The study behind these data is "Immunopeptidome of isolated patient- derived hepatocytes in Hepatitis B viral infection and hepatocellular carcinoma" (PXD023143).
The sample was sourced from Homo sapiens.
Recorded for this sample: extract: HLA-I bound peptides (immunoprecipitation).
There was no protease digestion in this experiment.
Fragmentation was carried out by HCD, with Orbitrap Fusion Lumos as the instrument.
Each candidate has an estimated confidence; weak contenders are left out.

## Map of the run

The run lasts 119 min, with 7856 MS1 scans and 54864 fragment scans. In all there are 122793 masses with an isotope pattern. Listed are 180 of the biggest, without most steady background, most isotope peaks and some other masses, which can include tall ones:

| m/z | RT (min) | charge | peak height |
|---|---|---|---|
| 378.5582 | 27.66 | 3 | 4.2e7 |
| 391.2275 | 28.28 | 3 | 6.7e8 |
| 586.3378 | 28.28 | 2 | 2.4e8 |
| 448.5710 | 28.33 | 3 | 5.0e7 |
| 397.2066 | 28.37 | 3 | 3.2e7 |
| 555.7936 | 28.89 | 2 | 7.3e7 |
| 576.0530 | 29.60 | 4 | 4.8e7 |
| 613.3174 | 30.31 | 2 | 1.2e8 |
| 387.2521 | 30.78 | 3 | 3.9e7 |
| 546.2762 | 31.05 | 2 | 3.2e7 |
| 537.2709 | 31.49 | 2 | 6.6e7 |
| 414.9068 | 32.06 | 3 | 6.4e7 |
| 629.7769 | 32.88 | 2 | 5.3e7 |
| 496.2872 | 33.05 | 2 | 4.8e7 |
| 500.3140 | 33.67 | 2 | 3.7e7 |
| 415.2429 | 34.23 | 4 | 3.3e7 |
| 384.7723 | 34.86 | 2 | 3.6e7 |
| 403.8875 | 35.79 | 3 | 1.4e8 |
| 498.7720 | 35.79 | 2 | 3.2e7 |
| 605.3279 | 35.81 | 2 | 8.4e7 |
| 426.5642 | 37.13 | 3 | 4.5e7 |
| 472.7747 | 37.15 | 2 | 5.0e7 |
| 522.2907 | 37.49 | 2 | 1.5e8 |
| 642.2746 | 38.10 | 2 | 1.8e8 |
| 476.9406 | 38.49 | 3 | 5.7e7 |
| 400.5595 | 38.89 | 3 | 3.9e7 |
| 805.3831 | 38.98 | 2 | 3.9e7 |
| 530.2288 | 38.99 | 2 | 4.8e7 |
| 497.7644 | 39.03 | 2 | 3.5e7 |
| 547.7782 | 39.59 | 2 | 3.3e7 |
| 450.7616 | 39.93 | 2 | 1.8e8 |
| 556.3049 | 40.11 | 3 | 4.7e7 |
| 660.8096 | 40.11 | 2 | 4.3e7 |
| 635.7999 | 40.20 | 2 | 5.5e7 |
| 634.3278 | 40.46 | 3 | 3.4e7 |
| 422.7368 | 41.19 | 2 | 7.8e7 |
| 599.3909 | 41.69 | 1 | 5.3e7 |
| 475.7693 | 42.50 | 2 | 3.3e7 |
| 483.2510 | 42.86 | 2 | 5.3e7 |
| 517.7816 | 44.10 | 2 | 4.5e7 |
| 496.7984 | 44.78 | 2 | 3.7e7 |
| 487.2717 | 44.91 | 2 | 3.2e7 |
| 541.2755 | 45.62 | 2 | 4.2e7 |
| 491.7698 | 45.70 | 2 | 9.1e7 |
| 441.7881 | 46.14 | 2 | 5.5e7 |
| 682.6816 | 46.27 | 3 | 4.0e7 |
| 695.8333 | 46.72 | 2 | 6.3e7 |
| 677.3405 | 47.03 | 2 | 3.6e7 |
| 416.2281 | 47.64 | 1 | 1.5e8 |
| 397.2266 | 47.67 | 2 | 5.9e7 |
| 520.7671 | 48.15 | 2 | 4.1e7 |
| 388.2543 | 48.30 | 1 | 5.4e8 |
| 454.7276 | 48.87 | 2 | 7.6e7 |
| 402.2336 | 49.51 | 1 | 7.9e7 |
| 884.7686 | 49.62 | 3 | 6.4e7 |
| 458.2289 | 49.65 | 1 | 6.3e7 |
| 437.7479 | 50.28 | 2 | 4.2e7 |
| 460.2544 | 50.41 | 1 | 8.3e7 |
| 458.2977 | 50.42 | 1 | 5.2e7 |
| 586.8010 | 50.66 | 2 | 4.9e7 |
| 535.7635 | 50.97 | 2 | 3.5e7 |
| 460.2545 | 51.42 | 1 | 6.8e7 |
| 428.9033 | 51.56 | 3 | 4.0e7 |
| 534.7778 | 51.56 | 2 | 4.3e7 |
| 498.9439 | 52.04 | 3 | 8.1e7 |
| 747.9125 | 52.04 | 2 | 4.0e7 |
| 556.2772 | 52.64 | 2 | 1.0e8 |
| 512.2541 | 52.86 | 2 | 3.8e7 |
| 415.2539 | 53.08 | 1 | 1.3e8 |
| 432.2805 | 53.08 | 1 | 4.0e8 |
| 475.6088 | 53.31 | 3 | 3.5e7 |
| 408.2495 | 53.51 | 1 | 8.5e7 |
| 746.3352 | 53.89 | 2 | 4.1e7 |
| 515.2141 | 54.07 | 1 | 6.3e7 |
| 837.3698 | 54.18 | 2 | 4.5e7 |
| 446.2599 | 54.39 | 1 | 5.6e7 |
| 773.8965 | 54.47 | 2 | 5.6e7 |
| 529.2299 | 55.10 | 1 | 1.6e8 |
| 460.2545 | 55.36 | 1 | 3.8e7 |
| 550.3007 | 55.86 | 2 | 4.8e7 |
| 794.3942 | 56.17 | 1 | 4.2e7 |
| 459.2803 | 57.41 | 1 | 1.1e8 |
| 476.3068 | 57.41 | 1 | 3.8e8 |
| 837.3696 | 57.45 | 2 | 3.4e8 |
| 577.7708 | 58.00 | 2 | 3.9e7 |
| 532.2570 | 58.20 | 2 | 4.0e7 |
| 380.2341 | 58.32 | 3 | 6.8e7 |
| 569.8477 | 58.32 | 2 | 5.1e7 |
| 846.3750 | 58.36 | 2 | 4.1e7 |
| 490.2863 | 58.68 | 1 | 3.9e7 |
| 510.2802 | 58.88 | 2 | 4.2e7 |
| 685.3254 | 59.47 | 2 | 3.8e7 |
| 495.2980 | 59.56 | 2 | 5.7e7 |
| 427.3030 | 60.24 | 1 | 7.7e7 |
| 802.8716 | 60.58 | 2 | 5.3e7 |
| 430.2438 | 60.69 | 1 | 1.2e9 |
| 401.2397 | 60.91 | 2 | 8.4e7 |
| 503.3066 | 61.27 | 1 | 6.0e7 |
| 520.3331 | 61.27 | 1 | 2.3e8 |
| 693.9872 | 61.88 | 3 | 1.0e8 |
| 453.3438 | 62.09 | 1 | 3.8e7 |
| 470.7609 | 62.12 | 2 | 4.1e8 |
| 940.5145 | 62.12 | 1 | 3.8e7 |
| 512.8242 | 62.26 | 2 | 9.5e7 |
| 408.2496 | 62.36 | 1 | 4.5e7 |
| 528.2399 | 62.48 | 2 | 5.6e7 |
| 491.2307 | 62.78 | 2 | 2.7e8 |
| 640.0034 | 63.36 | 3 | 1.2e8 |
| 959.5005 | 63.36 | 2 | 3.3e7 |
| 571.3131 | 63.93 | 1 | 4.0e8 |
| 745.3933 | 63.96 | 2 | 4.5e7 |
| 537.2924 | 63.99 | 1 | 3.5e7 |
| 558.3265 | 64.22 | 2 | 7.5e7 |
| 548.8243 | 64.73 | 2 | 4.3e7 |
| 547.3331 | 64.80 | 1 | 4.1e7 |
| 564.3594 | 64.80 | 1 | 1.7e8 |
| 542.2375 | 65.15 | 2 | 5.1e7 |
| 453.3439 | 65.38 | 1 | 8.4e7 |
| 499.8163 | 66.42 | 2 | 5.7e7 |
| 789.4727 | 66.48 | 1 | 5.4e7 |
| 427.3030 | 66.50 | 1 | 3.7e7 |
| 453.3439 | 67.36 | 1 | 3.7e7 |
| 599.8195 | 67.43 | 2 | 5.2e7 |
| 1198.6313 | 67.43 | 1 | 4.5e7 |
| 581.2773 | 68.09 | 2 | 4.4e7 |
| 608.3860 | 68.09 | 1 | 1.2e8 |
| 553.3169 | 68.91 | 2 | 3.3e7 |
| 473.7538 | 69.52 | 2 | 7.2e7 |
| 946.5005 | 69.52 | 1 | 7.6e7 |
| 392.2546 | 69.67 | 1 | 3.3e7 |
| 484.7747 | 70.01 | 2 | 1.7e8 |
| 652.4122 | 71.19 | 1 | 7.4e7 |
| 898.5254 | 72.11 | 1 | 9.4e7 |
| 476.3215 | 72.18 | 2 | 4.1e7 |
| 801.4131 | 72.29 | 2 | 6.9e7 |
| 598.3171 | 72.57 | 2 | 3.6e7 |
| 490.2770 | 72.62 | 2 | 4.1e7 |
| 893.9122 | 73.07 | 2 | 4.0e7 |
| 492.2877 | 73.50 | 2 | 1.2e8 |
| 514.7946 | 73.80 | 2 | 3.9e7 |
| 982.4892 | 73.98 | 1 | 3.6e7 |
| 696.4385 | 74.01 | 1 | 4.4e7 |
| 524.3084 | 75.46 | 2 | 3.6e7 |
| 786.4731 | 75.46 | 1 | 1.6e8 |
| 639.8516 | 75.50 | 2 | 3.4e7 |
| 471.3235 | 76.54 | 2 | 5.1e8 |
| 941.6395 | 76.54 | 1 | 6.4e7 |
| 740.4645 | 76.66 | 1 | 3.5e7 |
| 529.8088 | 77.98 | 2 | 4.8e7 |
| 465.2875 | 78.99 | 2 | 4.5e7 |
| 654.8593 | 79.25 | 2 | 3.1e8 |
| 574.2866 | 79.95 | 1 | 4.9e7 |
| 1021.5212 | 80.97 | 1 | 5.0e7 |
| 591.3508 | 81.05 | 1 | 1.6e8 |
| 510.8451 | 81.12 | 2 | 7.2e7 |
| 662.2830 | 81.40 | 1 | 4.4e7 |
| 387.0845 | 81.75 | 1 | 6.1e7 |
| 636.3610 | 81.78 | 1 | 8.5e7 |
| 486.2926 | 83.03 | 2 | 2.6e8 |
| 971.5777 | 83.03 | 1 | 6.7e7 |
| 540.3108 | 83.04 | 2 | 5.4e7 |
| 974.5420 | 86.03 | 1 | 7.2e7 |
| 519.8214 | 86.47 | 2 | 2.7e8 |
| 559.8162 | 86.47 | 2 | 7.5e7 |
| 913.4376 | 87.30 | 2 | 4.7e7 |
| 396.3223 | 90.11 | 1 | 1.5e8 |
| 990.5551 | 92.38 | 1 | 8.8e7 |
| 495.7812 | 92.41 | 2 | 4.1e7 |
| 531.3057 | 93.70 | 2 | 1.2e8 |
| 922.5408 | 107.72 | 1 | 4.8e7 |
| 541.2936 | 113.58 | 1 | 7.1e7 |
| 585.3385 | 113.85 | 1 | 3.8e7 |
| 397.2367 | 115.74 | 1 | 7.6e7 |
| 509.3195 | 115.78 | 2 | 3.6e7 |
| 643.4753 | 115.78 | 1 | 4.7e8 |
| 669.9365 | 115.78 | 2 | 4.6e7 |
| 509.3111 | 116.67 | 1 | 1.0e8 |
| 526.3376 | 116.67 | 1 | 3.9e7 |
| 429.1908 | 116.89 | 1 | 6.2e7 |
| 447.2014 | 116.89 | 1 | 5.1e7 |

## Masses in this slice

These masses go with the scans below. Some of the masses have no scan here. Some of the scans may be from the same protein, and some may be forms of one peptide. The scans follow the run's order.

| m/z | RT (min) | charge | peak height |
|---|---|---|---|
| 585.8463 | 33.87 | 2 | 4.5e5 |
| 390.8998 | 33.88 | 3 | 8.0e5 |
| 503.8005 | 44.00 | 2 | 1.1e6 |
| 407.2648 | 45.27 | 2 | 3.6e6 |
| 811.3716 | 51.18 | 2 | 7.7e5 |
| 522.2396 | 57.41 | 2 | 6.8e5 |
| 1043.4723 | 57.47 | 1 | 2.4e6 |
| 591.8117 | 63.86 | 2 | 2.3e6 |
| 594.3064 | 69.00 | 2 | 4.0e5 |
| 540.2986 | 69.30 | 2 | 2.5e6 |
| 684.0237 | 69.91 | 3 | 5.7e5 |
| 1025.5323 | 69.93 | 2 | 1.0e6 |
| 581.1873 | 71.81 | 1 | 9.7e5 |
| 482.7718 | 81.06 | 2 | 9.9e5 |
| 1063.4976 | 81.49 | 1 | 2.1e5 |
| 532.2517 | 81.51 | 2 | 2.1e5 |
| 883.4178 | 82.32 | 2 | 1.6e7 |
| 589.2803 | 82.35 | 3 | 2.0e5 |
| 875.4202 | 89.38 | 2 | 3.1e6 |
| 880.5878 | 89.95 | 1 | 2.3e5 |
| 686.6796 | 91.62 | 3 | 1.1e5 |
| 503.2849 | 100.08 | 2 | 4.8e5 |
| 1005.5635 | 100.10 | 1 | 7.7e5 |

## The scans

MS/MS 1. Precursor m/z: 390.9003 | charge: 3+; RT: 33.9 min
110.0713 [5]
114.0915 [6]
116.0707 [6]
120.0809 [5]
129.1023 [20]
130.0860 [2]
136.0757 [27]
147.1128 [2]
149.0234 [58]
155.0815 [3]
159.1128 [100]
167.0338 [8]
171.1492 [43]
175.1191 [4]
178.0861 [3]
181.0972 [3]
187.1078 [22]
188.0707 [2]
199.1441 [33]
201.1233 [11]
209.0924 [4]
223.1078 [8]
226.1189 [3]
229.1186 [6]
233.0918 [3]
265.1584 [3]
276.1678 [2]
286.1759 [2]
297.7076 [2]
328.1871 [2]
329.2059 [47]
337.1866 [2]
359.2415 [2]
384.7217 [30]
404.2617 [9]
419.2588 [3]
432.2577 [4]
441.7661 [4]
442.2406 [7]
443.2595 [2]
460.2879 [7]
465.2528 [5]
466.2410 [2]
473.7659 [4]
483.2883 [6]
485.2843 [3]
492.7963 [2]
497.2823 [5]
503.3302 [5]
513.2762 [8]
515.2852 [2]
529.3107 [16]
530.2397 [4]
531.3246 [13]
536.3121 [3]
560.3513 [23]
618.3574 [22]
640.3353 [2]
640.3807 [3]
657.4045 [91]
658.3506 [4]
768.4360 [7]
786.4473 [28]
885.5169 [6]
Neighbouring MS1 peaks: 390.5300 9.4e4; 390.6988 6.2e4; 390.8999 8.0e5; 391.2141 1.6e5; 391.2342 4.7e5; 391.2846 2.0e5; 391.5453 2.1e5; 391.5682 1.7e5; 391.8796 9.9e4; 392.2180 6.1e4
Fragment matches:
- 129.10: y1-H2O+
- 130.09: y1-NH3+
- 147.11: y1+
- 155.08: internal-PG
- 159.11: a2+
- 171.15: internal-VV-CO
- 187.11: b2+
- 199.14: internal-VV
- 201.12: internal-VT
- 229.12: internal-VE
- 286.18: b3+
- 328.19: internal-VVE
- 329.21: y6++
- 384.72: y7-H2O++
- 404.26: y3+
- 443.26: y8++
- 492.80: y9++
- 503.33: y4+
- 560.35: y5+
- 640.38: y6-NH3+
- 657.40: y6+
- 768.44: y7-H2O+
- 786.45: y7+
- 885.52: y8+
Assignment: SVVVEPGVTRK [secure, 99%]
Protein: Probable D-lactate dehydrogenase, mitochondrial (LDHD, Q86WU2)

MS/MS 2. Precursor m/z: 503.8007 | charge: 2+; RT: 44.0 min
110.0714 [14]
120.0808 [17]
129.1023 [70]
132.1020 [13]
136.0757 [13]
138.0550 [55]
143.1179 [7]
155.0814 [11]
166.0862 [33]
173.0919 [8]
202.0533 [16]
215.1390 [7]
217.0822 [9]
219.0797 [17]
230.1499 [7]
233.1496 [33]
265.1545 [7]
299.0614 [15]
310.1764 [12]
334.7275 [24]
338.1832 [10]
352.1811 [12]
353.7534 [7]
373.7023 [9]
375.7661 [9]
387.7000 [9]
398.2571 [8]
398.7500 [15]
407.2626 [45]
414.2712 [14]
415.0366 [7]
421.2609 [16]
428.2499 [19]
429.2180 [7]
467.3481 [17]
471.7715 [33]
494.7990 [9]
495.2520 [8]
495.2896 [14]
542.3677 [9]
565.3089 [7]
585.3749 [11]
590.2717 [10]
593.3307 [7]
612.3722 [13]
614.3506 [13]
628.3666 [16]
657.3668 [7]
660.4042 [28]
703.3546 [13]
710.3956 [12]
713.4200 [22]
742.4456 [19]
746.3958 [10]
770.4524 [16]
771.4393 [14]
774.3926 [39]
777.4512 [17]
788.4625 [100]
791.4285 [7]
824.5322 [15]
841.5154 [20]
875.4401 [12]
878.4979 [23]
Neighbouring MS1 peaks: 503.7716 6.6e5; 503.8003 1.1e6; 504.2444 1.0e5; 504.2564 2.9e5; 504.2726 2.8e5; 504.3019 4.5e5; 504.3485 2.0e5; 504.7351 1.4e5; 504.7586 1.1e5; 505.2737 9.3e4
Fragment matches:
- 120.08: F immonium
- 166.09: y1+
- 230.15: b2+
- 265.15: y2+
- 414.27: b4+
- 421.26: b8++
- 494.80: precursor-H2O++
- 495.29: precursor-NH3++
- 542.37: b5+
- 593.33: y5+
- 742.45: b7+
- 777.45: y7+
- 841.52: b8+
- 878.50: y8+
Assignment: KTALKEAVF [secure, 99%]
Protein: CLIP-associating protein 1 (CLASP1, Q7Z460)
Further peaks fit a co-eluting peptide: AM[+15.9949]QSRLATL (2+), giving y1+ 132.10, b2+ 219.08, y2+ 233.15, b5+ 590.27, y6+ 660.40, b6+ 703.35, b7+ 774.39, y7+ 788.46, b8+ 875.44

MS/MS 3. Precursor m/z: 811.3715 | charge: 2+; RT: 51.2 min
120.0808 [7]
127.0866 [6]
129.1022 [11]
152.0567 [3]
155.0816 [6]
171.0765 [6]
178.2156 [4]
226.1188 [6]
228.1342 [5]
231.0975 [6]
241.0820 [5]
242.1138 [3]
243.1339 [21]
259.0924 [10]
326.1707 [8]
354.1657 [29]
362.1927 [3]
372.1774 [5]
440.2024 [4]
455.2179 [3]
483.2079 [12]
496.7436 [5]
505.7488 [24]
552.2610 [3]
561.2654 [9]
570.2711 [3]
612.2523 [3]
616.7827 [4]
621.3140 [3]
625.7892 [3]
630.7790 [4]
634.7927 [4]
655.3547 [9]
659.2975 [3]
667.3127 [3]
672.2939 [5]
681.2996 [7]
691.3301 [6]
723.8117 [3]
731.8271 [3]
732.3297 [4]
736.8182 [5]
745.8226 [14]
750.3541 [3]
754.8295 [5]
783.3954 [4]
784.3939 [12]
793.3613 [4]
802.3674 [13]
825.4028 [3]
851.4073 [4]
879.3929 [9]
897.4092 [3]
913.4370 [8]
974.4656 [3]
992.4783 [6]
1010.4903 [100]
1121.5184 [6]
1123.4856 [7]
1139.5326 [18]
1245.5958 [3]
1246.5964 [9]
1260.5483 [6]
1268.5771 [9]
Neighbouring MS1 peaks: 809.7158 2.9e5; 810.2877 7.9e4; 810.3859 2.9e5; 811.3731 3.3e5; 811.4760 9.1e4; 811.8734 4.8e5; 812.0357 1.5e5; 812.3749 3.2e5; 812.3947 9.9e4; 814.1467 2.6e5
Fragment matches:
- 231.10: internal-TE
- 241.08: b2+
- 243.13: y2-H2O+
- 259.09: internal-EE
- 326.17: a3+
- 354.17: b3+
- 362.19: y3+
- 372.18: internal-ELE
- 483.21: b4+
- 496.74: y8-H2O++
- 505.75: y8++
- 561.27: y9-H2O++
- 570.27: y9++
- 612.25: b5+
- 625.79: y10-H2O++
- 630.78: b10++
- 634.79: y10++
- 655.35: y5+
- 672.29: b11-H2O++
- 681.30: b11++
- 691.33: y11++
- 736.82: b12-H2O++
- 745.82: b12++
- 750.35: internal-PEERHT
- 784.39: y6+
- 802.37: precursor-H2O++
- 913.44: y7+
- 992.48: y8-H2O+
- 1010.49: y8+
- 1121.52: y9-H2O+
- 1123.49: b9+
- 1139.53: y9+
- 1260.55: b10+
- 1268.58: y10+
Assignment: [-17.0265]-QELEEPEERHTEL [secure, 99%]
Protein: Cocaine esterase (CES2, O00748)

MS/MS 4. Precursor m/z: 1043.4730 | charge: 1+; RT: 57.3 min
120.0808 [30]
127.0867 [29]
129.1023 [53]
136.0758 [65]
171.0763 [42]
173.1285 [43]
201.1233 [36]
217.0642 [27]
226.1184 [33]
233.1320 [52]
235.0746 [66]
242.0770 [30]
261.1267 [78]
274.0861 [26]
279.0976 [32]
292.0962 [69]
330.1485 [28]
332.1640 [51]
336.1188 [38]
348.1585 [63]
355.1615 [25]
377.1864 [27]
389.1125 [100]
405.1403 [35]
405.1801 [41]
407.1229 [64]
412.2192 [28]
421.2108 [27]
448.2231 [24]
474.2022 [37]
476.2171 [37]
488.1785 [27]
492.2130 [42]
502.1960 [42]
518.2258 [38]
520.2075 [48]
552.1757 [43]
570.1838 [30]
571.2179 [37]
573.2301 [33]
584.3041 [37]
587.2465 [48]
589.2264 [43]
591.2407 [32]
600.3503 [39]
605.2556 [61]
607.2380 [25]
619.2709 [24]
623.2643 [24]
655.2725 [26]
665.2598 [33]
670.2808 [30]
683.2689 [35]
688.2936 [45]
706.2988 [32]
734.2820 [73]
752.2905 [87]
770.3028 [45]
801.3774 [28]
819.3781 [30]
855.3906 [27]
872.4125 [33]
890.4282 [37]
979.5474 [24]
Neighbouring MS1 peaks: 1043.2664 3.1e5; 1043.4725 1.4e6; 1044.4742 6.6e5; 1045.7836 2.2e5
Fragment matches:
- 136.08: Y immonium
- 173.13: a2+
- 201.12: b2+
- 421.21: y4+
- 518.23: b5-H2O+
- 605.26: b6-H2O+
- 623.26: b6+
- 752.29: b7-H2O+
- 770.30: b7+
- 890.43: b9-CH4SO+
Assignment: SLYDGSM[+15.9949]LAA [probable, 90%]
Protein: Cocaine esterase (CES2, O00748)

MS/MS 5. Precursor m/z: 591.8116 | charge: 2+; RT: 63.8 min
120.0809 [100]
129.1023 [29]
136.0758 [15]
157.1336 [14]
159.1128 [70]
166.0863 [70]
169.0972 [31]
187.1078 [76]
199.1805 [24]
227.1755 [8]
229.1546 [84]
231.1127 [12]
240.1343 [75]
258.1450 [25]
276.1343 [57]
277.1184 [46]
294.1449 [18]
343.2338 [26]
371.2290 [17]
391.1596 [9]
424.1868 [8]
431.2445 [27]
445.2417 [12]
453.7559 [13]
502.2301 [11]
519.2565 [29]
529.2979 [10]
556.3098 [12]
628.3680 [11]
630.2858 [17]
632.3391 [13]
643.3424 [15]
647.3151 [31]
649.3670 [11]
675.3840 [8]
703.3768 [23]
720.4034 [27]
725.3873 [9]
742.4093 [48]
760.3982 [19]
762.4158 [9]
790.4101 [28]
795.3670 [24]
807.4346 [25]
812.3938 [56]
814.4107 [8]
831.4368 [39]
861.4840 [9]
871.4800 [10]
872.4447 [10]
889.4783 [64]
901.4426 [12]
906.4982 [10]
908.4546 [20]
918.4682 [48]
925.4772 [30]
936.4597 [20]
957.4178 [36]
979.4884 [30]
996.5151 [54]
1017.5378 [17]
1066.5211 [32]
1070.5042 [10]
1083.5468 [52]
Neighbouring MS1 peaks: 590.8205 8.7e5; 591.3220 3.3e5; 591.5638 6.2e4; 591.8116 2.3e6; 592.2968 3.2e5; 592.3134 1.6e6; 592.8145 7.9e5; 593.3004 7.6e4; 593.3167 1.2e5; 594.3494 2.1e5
Fragment matches:
- 120.08: F immonium
- 159.11: a2+
- 166.09: y1+
- 169.10: b2-H2O+
- 187.11: b2+
- 240.13: b3-H2O+
- 258.15: b3+
- 276.13: y2-H2O+
- 277.12: y2-NH3+
- 294.14: y2+
- 343.23: a4+
- 371.23: b4+
- 391.16: internal-ENF
- 424.19: y3-NH3+
- 445.24: b8++
- 519.26: internal-KENF
- 628.37: b6+
- 725.39: b7-NH3+
- 742.41: b7+
- 795.37: y6-NH3+
- 812.39: y6+
- 861.48: a8+
- 872.44: b8-NH3+
- 889.48: b8+
- 908.45: y7-NH3+
- 925.48: y7+
- 979.49: y8-NH3+
- 996.52: y8+
- 1017.54: b9+
- 1066.52: y9-NH3+
- 1083.55: y9+
Assignment: VSAIKENFQF [secure, 99%]
Protein: Protein mono-ADP-ribosyltransferase PARP14 (PARP14, Q460N5)

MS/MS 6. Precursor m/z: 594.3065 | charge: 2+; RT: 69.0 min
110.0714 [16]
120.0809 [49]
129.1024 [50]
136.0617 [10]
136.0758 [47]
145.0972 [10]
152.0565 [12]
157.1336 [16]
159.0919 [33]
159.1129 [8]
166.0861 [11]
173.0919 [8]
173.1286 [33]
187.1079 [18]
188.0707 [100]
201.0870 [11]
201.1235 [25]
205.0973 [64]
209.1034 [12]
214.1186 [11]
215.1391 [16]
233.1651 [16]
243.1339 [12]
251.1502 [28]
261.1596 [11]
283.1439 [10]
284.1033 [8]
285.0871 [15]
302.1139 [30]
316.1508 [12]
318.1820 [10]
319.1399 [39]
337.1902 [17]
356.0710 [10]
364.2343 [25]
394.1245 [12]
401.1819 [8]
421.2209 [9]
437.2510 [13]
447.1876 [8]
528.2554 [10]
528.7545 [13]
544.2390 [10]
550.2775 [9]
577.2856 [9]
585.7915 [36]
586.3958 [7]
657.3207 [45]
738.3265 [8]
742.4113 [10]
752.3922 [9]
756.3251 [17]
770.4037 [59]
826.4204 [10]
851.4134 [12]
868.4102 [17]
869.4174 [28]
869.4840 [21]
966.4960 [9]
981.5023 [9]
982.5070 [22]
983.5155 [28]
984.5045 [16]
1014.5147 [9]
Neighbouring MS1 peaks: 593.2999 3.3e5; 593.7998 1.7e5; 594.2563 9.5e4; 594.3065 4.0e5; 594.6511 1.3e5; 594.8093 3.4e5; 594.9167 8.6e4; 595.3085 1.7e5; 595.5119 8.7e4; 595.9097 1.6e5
Fragment matches:
- 159.09: W immonium
- 205.10: y1+
- 302.11: y2-NH3+
- 319.14: y2+
- 401.18: y3-NH3+
- 544.24: b5+
- 585.79: precursor-NH3++
- 657.32: b6+
- 742.41: a7+
- 752.39: b7-H2O+
- 770.40: b7+
- 966.50: b9-NH3+
- 983.52: b9+
Assignment: KANDDIIVNW [secure, 99%]
Protein: Plastin-3 (PLS3, P13797)

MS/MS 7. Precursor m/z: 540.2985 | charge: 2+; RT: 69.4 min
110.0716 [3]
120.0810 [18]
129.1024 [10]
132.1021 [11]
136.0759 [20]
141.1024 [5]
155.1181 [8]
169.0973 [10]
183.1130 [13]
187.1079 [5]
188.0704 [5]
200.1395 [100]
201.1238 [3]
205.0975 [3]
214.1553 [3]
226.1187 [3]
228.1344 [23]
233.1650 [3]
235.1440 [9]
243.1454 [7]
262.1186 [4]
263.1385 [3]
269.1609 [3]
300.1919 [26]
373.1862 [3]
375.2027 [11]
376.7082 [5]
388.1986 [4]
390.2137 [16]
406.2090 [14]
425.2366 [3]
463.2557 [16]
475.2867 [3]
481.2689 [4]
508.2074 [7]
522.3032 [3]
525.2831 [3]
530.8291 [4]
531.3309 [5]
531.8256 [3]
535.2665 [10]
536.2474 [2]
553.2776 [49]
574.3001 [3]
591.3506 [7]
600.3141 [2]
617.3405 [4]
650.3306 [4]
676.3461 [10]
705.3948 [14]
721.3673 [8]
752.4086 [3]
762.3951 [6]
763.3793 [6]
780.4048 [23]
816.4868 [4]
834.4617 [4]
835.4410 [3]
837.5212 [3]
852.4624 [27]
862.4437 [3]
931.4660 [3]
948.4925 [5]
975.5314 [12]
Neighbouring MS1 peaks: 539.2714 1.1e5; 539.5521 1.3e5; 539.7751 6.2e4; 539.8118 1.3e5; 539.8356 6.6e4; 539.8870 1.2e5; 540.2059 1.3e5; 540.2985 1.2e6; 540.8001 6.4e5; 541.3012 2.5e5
Fragment matches:
- 120.08: F immonium
- 132.10: y1+
- 136.08: Y immonium
- 141.10: internal-PA-CO
- 169.10: internal-PA
- 200.14: a2+
- 228.13: b2+
- 243.15: internal-NK
- 262.12: internal-FN
- 300.19: y3+
- 375.20: b3+
- 390.21: internal-FNK
- 406.21: internal-NKY
- 463.26: y4+
- 553.28: internal-FNKY
- 591.35: y5+
- 600.31: b5-NH3+
- 617.34: b5+
- 705.39: y6+
- 752.41: a6+
- 762.40: b6-H2O+
- 763.38: b6-NH3+
- 780.40: b6+
- 835.44: y7-NH3+
- 852.46: y7+
- 931.47: b8-NH3+
- 948.49: b8+
Assignment: NLFNKYPAL [secure, 99%]
Protein: Plastin-3 (PLS3, P13797)

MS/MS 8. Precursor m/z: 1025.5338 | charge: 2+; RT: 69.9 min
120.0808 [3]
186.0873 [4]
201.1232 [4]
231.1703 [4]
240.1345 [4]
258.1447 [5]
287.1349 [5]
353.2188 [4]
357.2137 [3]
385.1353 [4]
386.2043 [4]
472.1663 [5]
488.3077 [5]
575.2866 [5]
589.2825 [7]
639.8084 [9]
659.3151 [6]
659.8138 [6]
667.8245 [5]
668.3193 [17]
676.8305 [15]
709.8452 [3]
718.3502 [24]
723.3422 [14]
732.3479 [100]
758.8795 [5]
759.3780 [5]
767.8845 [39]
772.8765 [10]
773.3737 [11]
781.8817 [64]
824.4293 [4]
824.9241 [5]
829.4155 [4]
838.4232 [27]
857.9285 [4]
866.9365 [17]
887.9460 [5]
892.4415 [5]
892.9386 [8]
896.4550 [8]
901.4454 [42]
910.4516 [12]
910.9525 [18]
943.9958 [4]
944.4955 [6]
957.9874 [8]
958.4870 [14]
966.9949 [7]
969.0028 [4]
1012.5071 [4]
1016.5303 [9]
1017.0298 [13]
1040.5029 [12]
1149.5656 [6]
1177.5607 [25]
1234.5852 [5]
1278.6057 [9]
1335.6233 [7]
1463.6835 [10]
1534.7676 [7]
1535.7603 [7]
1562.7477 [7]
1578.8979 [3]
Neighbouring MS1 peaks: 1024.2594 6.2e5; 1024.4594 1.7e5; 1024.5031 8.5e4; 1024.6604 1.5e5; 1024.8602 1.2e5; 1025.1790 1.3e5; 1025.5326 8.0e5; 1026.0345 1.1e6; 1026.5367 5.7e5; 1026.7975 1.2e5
Fragment matches:
- 186.09: internal-GQ
- 201.12: internal-SL
- 231.17: y2+
- 240.13: internal-LGS-H2O
- 258.14: internal-LGS
- 287.13: internal-TGQ
- 357.21: y4-H2O+
- 385.14: b4+
- 386.20: internal-TGQV
- 472.17: b5+
- 488.31: y5+
- 589.28: b11++
- 639.81: b12++
- 659.32: b13-H2O++
- 659.81: b13-H2O++ isotope
- 668.32: b13++
- 723.34: b14-H2O++
- 732.35: b14++
- 772.88: b15-H2O++
- 773.37: b15-NH3++
- 781.88: b15++
- 829.42: b16-H2O++
- 838.42: b16++
- 857.93: b17-H2O++
- 866.94: b17++
- 901.45: b18-H2O++
- 910.45: b18++
- 910.95: b18++ isotope
- 957.99: b19-H2O++
- 958.49: b19-NH3++
- 966.99: b19++
- 1012.51: a10+
- 1016.53: precursor-H2O++
- 1017.03: precursor-H2O++ isotope
- 1040.50: b10+
- 1149.57: a11+
- 1177.56: b11+
- 1278.61: b12+
- 1335.62: b13+
- 1463.68: b14+
- 1534.77: a15+
- 1535.76: a15+ isotope
- 1562.75: b15+
- 1578.90: y15+
Assignment: [-17.0265]-QDSASPIRTTHTGQVLGSLV [secure, 99%]
Protein: Cocaine esterase (CES2, O00748)

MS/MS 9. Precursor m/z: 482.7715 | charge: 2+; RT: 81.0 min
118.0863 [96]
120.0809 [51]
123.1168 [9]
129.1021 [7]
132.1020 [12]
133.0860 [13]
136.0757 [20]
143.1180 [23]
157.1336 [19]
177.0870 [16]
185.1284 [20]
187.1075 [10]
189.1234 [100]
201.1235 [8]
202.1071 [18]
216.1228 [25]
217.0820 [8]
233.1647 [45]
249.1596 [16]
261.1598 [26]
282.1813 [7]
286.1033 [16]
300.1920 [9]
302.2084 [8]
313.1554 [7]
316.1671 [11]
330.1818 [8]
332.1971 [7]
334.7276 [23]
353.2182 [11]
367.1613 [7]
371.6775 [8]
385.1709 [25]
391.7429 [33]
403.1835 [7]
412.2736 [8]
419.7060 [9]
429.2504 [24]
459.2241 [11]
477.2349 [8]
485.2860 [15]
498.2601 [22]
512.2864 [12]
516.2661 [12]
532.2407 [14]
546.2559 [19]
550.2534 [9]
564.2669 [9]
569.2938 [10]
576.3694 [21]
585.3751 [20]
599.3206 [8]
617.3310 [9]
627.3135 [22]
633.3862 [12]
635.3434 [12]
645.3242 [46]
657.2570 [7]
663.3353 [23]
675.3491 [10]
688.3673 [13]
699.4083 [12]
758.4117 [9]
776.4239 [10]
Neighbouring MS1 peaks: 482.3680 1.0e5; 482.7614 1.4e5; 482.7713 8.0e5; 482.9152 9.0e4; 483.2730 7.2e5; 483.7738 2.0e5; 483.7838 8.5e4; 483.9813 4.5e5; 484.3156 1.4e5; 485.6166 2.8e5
Fragment matches:
- 118.09: y1+
- 120.08: F immonium
- 157.13: internal-LA-CO
- 185.13: internal-LA
- 187.11: internal-SV
- 189.12: y2+
- 201.12: internal-LS
- 217.08: internal-SE
- 233.16: a2+
- 261.16: b2+
- 282.18: internal-SVL-H2O
- 300.19: internal-SVL
- 302.21: y3+
- 330.18: b3-H2O+
- 403.18: internal-SESV
- 459.22: b4-H2O+
- 477.23: b4+
- 546.26: b5-H2O+
- 564.27: b5+
- 635.34: a6+
- 645.32: b6-H2O+
- 663.34: b6+
- 758.41: b7-H2O+
- 776.42: b7+
Assignment: FLSESVLAV [secure, 99%]
Protein: p21-activated protein kinase-interacting protein 1 (PAK1IP1, Q9NWT1)

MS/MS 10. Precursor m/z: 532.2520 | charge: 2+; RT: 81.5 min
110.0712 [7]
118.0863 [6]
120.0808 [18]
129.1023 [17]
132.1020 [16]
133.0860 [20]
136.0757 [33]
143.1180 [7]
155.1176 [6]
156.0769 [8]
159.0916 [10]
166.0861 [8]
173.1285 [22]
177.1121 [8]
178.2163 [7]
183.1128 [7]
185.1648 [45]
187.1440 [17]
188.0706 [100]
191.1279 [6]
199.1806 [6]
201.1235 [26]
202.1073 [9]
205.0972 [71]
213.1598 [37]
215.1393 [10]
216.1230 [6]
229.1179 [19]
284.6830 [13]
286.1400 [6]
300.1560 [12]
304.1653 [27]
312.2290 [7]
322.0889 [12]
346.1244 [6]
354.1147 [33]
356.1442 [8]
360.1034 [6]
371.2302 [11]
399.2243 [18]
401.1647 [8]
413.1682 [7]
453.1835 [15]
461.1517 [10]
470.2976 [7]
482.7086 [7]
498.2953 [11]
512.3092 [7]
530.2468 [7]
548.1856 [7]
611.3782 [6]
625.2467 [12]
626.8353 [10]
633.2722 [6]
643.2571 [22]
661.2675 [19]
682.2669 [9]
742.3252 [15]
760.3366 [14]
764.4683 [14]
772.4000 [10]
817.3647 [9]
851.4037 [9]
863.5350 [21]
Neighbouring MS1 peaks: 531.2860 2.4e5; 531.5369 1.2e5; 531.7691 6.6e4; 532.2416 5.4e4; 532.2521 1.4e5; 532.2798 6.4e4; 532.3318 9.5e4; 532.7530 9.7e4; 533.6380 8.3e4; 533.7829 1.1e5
Fragment matches:
- 159.09: W immonium
- 205.10: y1+
- 304.17: y2+
- 312.23: internal-LVV
- 346.12: b3+
- 360.10: internal-EDD
- 461.15: b4+
- 548.19: b5+
- 633.27: a6+
- 643.26: b6-H2O+
- 661.27: b6+
- 742.33: b7-H2O+
- 760.34: b7+
Assignment: TEDDSLVVW [secure, 99%]
Protein: Serine/threonine-protein kinase Nek9 (NEK9, Q8TD19)

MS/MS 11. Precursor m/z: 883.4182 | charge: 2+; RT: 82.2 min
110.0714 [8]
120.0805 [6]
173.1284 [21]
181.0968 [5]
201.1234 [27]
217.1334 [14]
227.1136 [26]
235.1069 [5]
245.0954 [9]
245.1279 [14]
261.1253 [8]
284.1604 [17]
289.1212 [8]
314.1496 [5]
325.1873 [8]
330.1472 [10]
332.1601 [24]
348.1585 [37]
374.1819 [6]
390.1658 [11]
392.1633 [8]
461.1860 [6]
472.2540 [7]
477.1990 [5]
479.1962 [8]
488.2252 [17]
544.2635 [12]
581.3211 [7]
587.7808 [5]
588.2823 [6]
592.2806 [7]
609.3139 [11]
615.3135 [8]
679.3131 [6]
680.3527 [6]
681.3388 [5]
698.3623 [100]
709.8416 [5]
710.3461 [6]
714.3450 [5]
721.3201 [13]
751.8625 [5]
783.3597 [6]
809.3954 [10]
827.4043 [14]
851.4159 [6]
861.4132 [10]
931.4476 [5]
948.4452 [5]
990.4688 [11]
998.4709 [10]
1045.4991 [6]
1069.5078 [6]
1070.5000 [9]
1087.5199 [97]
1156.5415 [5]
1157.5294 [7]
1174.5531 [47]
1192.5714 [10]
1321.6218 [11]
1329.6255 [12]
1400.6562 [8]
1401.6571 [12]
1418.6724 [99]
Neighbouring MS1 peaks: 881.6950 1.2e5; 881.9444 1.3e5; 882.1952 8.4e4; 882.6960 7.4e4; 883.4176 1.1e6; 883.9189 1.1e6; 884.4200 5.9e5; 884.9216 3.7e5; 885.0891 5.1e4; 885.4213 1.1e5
Fragment matches:
- 110.07: H immonium
- 120.08: F immonium
- 173.13: a2+
- 201.12: b2+
- 217.13: internal-PF-CO
- 227.11: y2+
- 235.11: internal-FS
- 245.10: internal-M[+15.9949]P
- 245.13: internal-PF
- 261.13: internal-LM[+15.9949]
- 284.16: b3-CH4SO+
- 314.15: internal-PFS-H2O
- 325.19: internal-PLN
- 330.15: b3-H2O+
- 332.16: internal-PFS
- 348.16: b3+
- 374.18: y3+
- 390.17: internal-PYE
- 392.16: internal-M[+15.9949]PF
- 472.25: internal-PLNF
- 477.20: internal-SPYE
- 479.20: internal-M[+15.9949]PFS
- 488.23: y4+
- 544.26: y9++
- 587.78: y10++
- 588.28: y10++ isotope
- 592.28: b5+
- 609.31: internal-PLNFH
- 615.31: b6-CH4SO+
- 679.31: b6+
- 681.34: y6-NH3+
- 698.36: y6+
- 709.84: y12++
- 710.35: y12++ isotope
- 714.35: internal-PYEPLN
- 721.32: internal-PFSPYE
- 783.36: y13++
- 809.40: y7-H2O+
- 827.40: y7+
- 851.42: precursor-CH4SO++
- 990.47: y8+
- 1069.51: y9-H2O+
- 1070.50: y9-NH3+
- 1087.52: y9+
- 1156.54: y10-H2O+
- 1157.53: y10-NH3+
- 1174.55: y10+
- 1321.62: y11+
- 1400.66: y12-H2O+
- 1401.66: y12-NH3+
- 1418.67: y12+
Assignment: SLM[+15.9949]PFSPYEPLNFHA [secure, 99%]
Protein: Clusterin (CLU, P10909)

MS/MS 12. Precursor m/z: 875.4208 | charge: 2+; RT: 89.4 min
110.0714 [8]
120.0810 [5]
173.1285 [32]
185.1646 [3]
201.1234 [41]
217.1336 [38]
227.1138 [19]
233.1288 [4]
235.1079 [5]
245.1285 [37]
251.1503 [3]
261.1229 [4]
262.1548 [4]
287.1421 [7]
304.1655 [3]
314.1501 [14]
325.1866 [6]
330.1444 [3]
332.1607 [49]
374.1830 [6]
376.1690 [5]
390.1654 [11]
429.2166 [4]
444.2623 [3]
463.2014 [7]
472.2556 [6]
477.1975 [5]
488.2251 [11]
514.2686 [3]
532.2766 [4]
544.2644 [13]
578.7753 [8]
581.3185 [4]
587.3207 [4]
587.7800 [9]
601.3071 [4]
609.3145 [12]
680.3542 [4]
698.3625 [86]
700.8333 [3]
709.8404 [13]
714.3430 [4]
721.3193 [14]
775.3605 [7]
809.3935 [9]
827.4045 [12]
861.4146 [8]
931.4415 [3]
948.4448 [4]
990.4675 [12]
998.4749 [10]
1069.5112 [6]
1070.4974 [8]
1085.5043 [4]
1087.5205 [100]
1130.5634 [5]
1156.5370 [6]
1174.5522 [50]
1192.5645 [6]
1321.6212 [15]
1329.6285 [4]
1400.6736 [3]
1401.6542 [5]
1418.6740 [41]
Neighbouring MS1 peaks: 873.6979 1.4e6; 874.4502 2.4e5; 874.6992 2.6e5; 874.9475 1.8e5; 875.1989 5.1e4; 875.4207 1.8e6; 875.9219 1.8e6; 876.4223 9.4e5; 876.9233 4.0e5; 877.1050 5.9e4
Compared with scan 11, the neutral mass is about 15.99 Da lighter. Recurring here: that scan's y8+, y9+, y9++, y10+, y10++, y11+, y12+ and y12++. Shifted by that mass, divided by the ion's charge: scan 11's b3+ to 332.16, y13++ to 775.36.
Fragment matches:
- 110.07: H immonium
- 120.08: F immonium
- 173.13: a2+
- 201.12: b2+
- 217.13: internal-PF-CO
- 227.11: y2+
- 233.13: internal-PY-CO
- 235.11: internal-FS
- 245.13: internal-PF
- 261.12: internal-PY
- 304.17: a3+
- 314.15: b3-H2O+
- 325.19: internal-PLN
- 332.16: b3+
- 374.18: y3+
- 376.17: internal-MPF
- 390.17: internal-PYE
- 429.22: b4+
- 463.20: internal-MPFS
- 472.26: internal-PLNF
- 477.20: internal-SPYE
- 488.23: y4+
- 544.26: y9++
- 578.78: y10-H2O++
- 587.78: y10++
- 601.31: y5+
- 609.31: internal-PLNFH
- 698.36: y6+
- 700.83: y12-H2O++
- 709.84: y12++
- 714.34: internal-PYEPLN
- 721.32: internal-PFSPYE
- 775.36: y13++
- 809.39: y7-H2O+
- 827.40: y7+
- 990.47: y8+
- 1069.51: y9-H2O+
- 1070.50: y9-NH3+
- 1087.52: y9+
- 1156.54: y10-H2O+
- 1174.55: y10+
- 1321.62: y11+
- 1400.67: y12-H2O+
- 1401.65: y12-NH3+
- 1418.67: y12+
Assignment: SLMPFSPYEPLNFHA [secure, 99%]
Protein: Clusterin (CLU, P10909)

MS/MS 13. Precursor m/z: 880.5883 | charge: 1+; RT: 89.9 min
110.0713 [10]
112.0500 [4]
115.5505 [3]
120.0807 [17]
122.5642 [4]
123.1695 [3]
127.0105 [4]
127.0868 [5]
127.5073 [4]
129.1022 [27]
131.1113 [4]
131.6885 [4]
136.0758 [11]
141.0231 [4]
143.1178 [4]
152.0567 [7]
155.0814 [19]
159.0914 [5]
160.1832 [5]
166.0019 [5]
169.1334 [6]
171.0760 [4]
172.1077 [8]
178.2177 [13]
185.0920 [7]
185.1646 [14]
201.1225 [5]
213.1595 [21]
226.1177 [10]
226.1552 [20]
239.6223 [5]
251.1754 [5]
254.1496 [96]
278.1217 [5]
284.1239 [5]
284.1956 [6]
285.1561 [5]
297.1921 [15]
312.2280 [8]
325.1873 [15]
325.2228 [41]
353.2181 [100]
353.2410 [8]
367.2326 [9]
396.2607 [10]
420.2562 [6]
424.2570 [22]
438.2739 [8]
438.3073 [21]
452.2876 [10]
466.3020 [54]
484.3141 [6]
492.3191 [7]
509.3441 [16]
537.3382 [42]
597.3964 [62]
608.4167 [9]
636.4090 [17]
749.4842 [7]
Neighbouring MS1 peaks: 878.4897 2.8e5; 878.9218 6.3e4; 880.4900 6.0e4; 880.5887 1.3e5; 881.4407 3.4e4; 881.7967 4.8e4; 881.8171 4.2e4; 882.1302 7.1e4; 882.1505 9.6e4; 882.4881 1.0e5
Fragment matches:
- 185.16: a2+
- 213.16: b2+
- 226.12: internal-APG
- 254.15: internal-PGV
- 284.20: b3+
- 312.23: internal-VVL
- 325.19: internal-APGV
- 353.22: internal-PGVV
- 420.26: b5-H2O+
- 438.27: b5+
- 466.30: internal-PGVVL
- 509.34: a6+
- 537.34: b6+
- 597.40: y6+
- 608.42: a7+
- 636.41: b7+
- 749.48: b8+
Assignment: VLAPGVVLI [secure, 99%]
Protein: Protein mono-ADP-ribosyltransferase PARP14 (PARP14, Q460N5)

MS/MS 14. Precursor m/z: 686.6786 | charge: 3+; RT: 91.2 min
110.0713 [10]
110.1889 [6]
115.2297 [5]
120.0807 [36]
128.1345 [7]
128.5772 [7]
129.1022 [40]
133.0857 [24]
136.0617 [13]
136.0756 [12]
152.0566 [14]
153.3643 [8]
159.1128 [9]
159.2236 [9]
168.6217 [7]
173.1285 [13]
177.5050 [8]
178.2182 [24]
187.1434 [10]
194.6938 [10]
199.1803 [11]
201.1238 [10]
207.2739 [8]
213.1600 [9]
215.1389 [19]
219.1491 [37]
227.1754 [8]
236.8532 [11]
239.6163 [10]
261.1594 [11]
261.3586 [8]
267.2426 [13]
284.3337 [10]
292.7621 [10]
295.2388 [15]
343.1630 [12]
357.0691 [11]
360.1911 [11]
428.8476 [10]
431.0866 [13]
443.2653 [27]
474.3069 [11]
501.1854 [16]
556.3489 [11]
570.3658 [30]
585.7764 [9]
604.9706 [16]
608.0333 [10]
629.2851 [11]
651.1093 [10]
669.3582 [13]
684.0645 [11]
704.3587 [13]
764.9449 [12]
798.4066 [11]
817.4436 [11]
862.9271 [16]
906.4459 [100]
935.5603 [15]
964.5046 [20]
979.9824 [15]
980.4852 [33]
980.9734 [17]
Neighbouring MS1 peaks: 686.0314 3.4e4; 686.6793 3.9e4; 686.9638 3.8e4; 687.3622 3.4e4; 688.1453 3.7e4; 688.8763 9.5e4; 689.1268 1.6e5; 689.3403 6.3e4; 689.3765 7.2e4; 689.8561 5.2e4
Fragment matches: no assignments
Assignment: unidentified

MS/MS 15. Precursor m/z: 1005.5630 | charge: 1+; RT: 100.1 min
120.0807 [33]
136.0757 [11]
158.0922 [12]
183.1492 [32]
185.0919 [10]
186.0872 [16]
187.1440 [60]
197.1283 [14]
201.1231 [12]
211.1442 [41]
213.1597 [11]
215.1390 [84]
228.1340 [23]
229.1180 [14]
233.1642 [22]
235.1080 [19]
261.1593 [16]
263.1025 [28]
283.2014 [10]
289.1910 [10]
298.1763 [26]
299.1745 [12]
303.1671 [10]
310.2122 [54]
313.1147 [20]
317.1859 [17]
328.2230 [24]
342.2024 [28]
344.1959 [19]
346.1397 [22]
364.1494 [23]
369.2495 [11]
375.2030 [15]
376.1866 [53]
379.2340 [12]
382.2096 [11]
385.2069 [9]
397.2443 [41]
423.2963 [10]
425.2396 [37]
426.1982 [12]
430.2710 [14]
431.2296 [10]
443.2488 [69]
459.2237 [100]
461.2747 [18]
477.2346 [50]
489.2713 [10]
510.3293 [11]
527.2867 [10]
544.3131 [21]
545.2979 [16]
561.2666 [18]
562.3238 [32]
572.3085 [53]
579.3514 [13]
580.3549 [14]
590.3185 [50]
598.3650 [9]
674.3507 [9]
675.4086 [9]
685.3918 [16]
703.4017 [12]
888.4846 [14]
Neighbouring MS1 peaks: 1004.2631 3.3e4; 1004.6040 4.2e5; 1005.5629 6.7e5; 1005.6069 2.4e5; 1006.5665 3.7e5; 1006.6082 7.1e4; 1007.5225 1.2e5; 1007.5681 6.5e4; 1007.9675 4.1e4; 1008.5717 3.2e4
Fragment matches:
- 120.08: F immonium
- 187.14: a2+
- 215.14: b2+
- 303.17: y3+
- 328.22: b3+
- 342.20: internal-LLD
- 375.20: internal-FIN
- 376.19: internal-LDF
- 425.24: b4-H2O+
- 443.25: b4+
- 489.27: internal-LLDF
- 562.32: a5+
- 572.31: b5-H2O+
- 590.32: b5+
- 675.41: a6+
- 685.39: b6-H2O+
- 703.40: b6+
- 888.48: b8+
Assignment: TLLDFINAV [secure, 99%]
Protein: Ubiquitin-like modifier-activating enzyme 6 (UBA6, A0AVT1)

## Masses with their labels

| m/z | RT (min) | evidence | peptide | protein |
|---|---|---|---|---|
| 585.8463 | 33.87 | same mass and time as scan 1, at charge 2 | SVVVEPGVTRK | LDHD |
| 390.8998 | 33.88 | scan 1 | SVVVEPGVTRK | LDHD |
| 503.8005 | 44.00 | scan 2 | KTALKEAVF | CLASP1 |
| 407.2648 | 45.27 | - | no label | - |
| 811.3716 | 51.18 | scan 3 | [-17.0265]-QELEEPEERHTEL | CES2 |
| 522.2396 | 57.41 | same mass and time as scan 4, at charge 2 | SLYDGSM[+15.9949]LAA | CES2 |
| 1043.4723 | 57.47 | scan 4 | SLYDGSM[+15.9949]LAA | CES2 |
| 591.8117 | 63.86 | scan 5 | VSAIKENFQF | PARP14 |
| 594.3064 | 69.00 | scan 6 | KANDDIIVNW | PLS3 |
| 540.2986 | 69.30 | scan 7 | NLFNKYPAL | PLS3 |
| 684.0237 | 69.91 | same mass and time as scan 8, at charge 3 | [-17.0265]-QDSASPIRTTHTGQVLGSLV | CES2 |
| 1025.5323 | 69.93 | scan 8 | [-17.0265]-QDSASPIRTTHTGQVLGSLV | CES2 |
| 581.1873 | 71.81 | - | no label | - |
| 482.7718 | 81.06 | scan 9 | FLSESVLAV | PAK1IP1 |
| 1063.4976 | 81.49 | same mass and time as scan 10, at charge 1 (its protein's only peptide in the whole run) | TEDDSLVVW | NEK9 (rests on one peptide) |
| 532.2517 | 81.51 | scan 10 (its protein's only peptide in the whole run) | TEDDSLVVW | NEK9 (rests on one peptide) |
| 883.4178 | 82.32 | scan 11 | SLM[+15.9949]PFSPYEPLNFHA | CLU |
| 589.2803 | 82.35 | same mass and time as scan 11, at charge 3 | SLM[+15.9949]PFSPYEPLNFHA | CLU |
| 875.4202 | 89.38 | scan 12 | SLMPFSPYEPLNFHA | CLU |
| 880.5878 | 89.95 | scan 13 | VLAPGVVLI | PARP14 |
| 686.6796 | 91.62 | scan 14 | no label | - |
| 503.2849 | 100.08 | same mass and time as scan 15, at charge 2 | TLLDFINAV | UBA6 |
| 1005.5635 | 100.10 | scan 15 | TLLDFINAV | UBA6 |

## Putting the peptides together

- Scans 3, 4 and 8: 3 peptides of Cocaine esterase (CES2, O00748). These scans cover residues 27-46, 157-166 and 547-559 of its 559 residues.
- Scans 5 and 13: 2 peptides of Protein mono-ADP-ribosyltransferase PARP14 (PARP14, Q460N5). These scans cover residues 797-805 and 938-947 of its 1801 residues.
- Scans 6 and 7: 2 peptides of Plastin-3 (PLS3, P13797). These scans cover residues 372-380 and 518-527 of its 630 residues.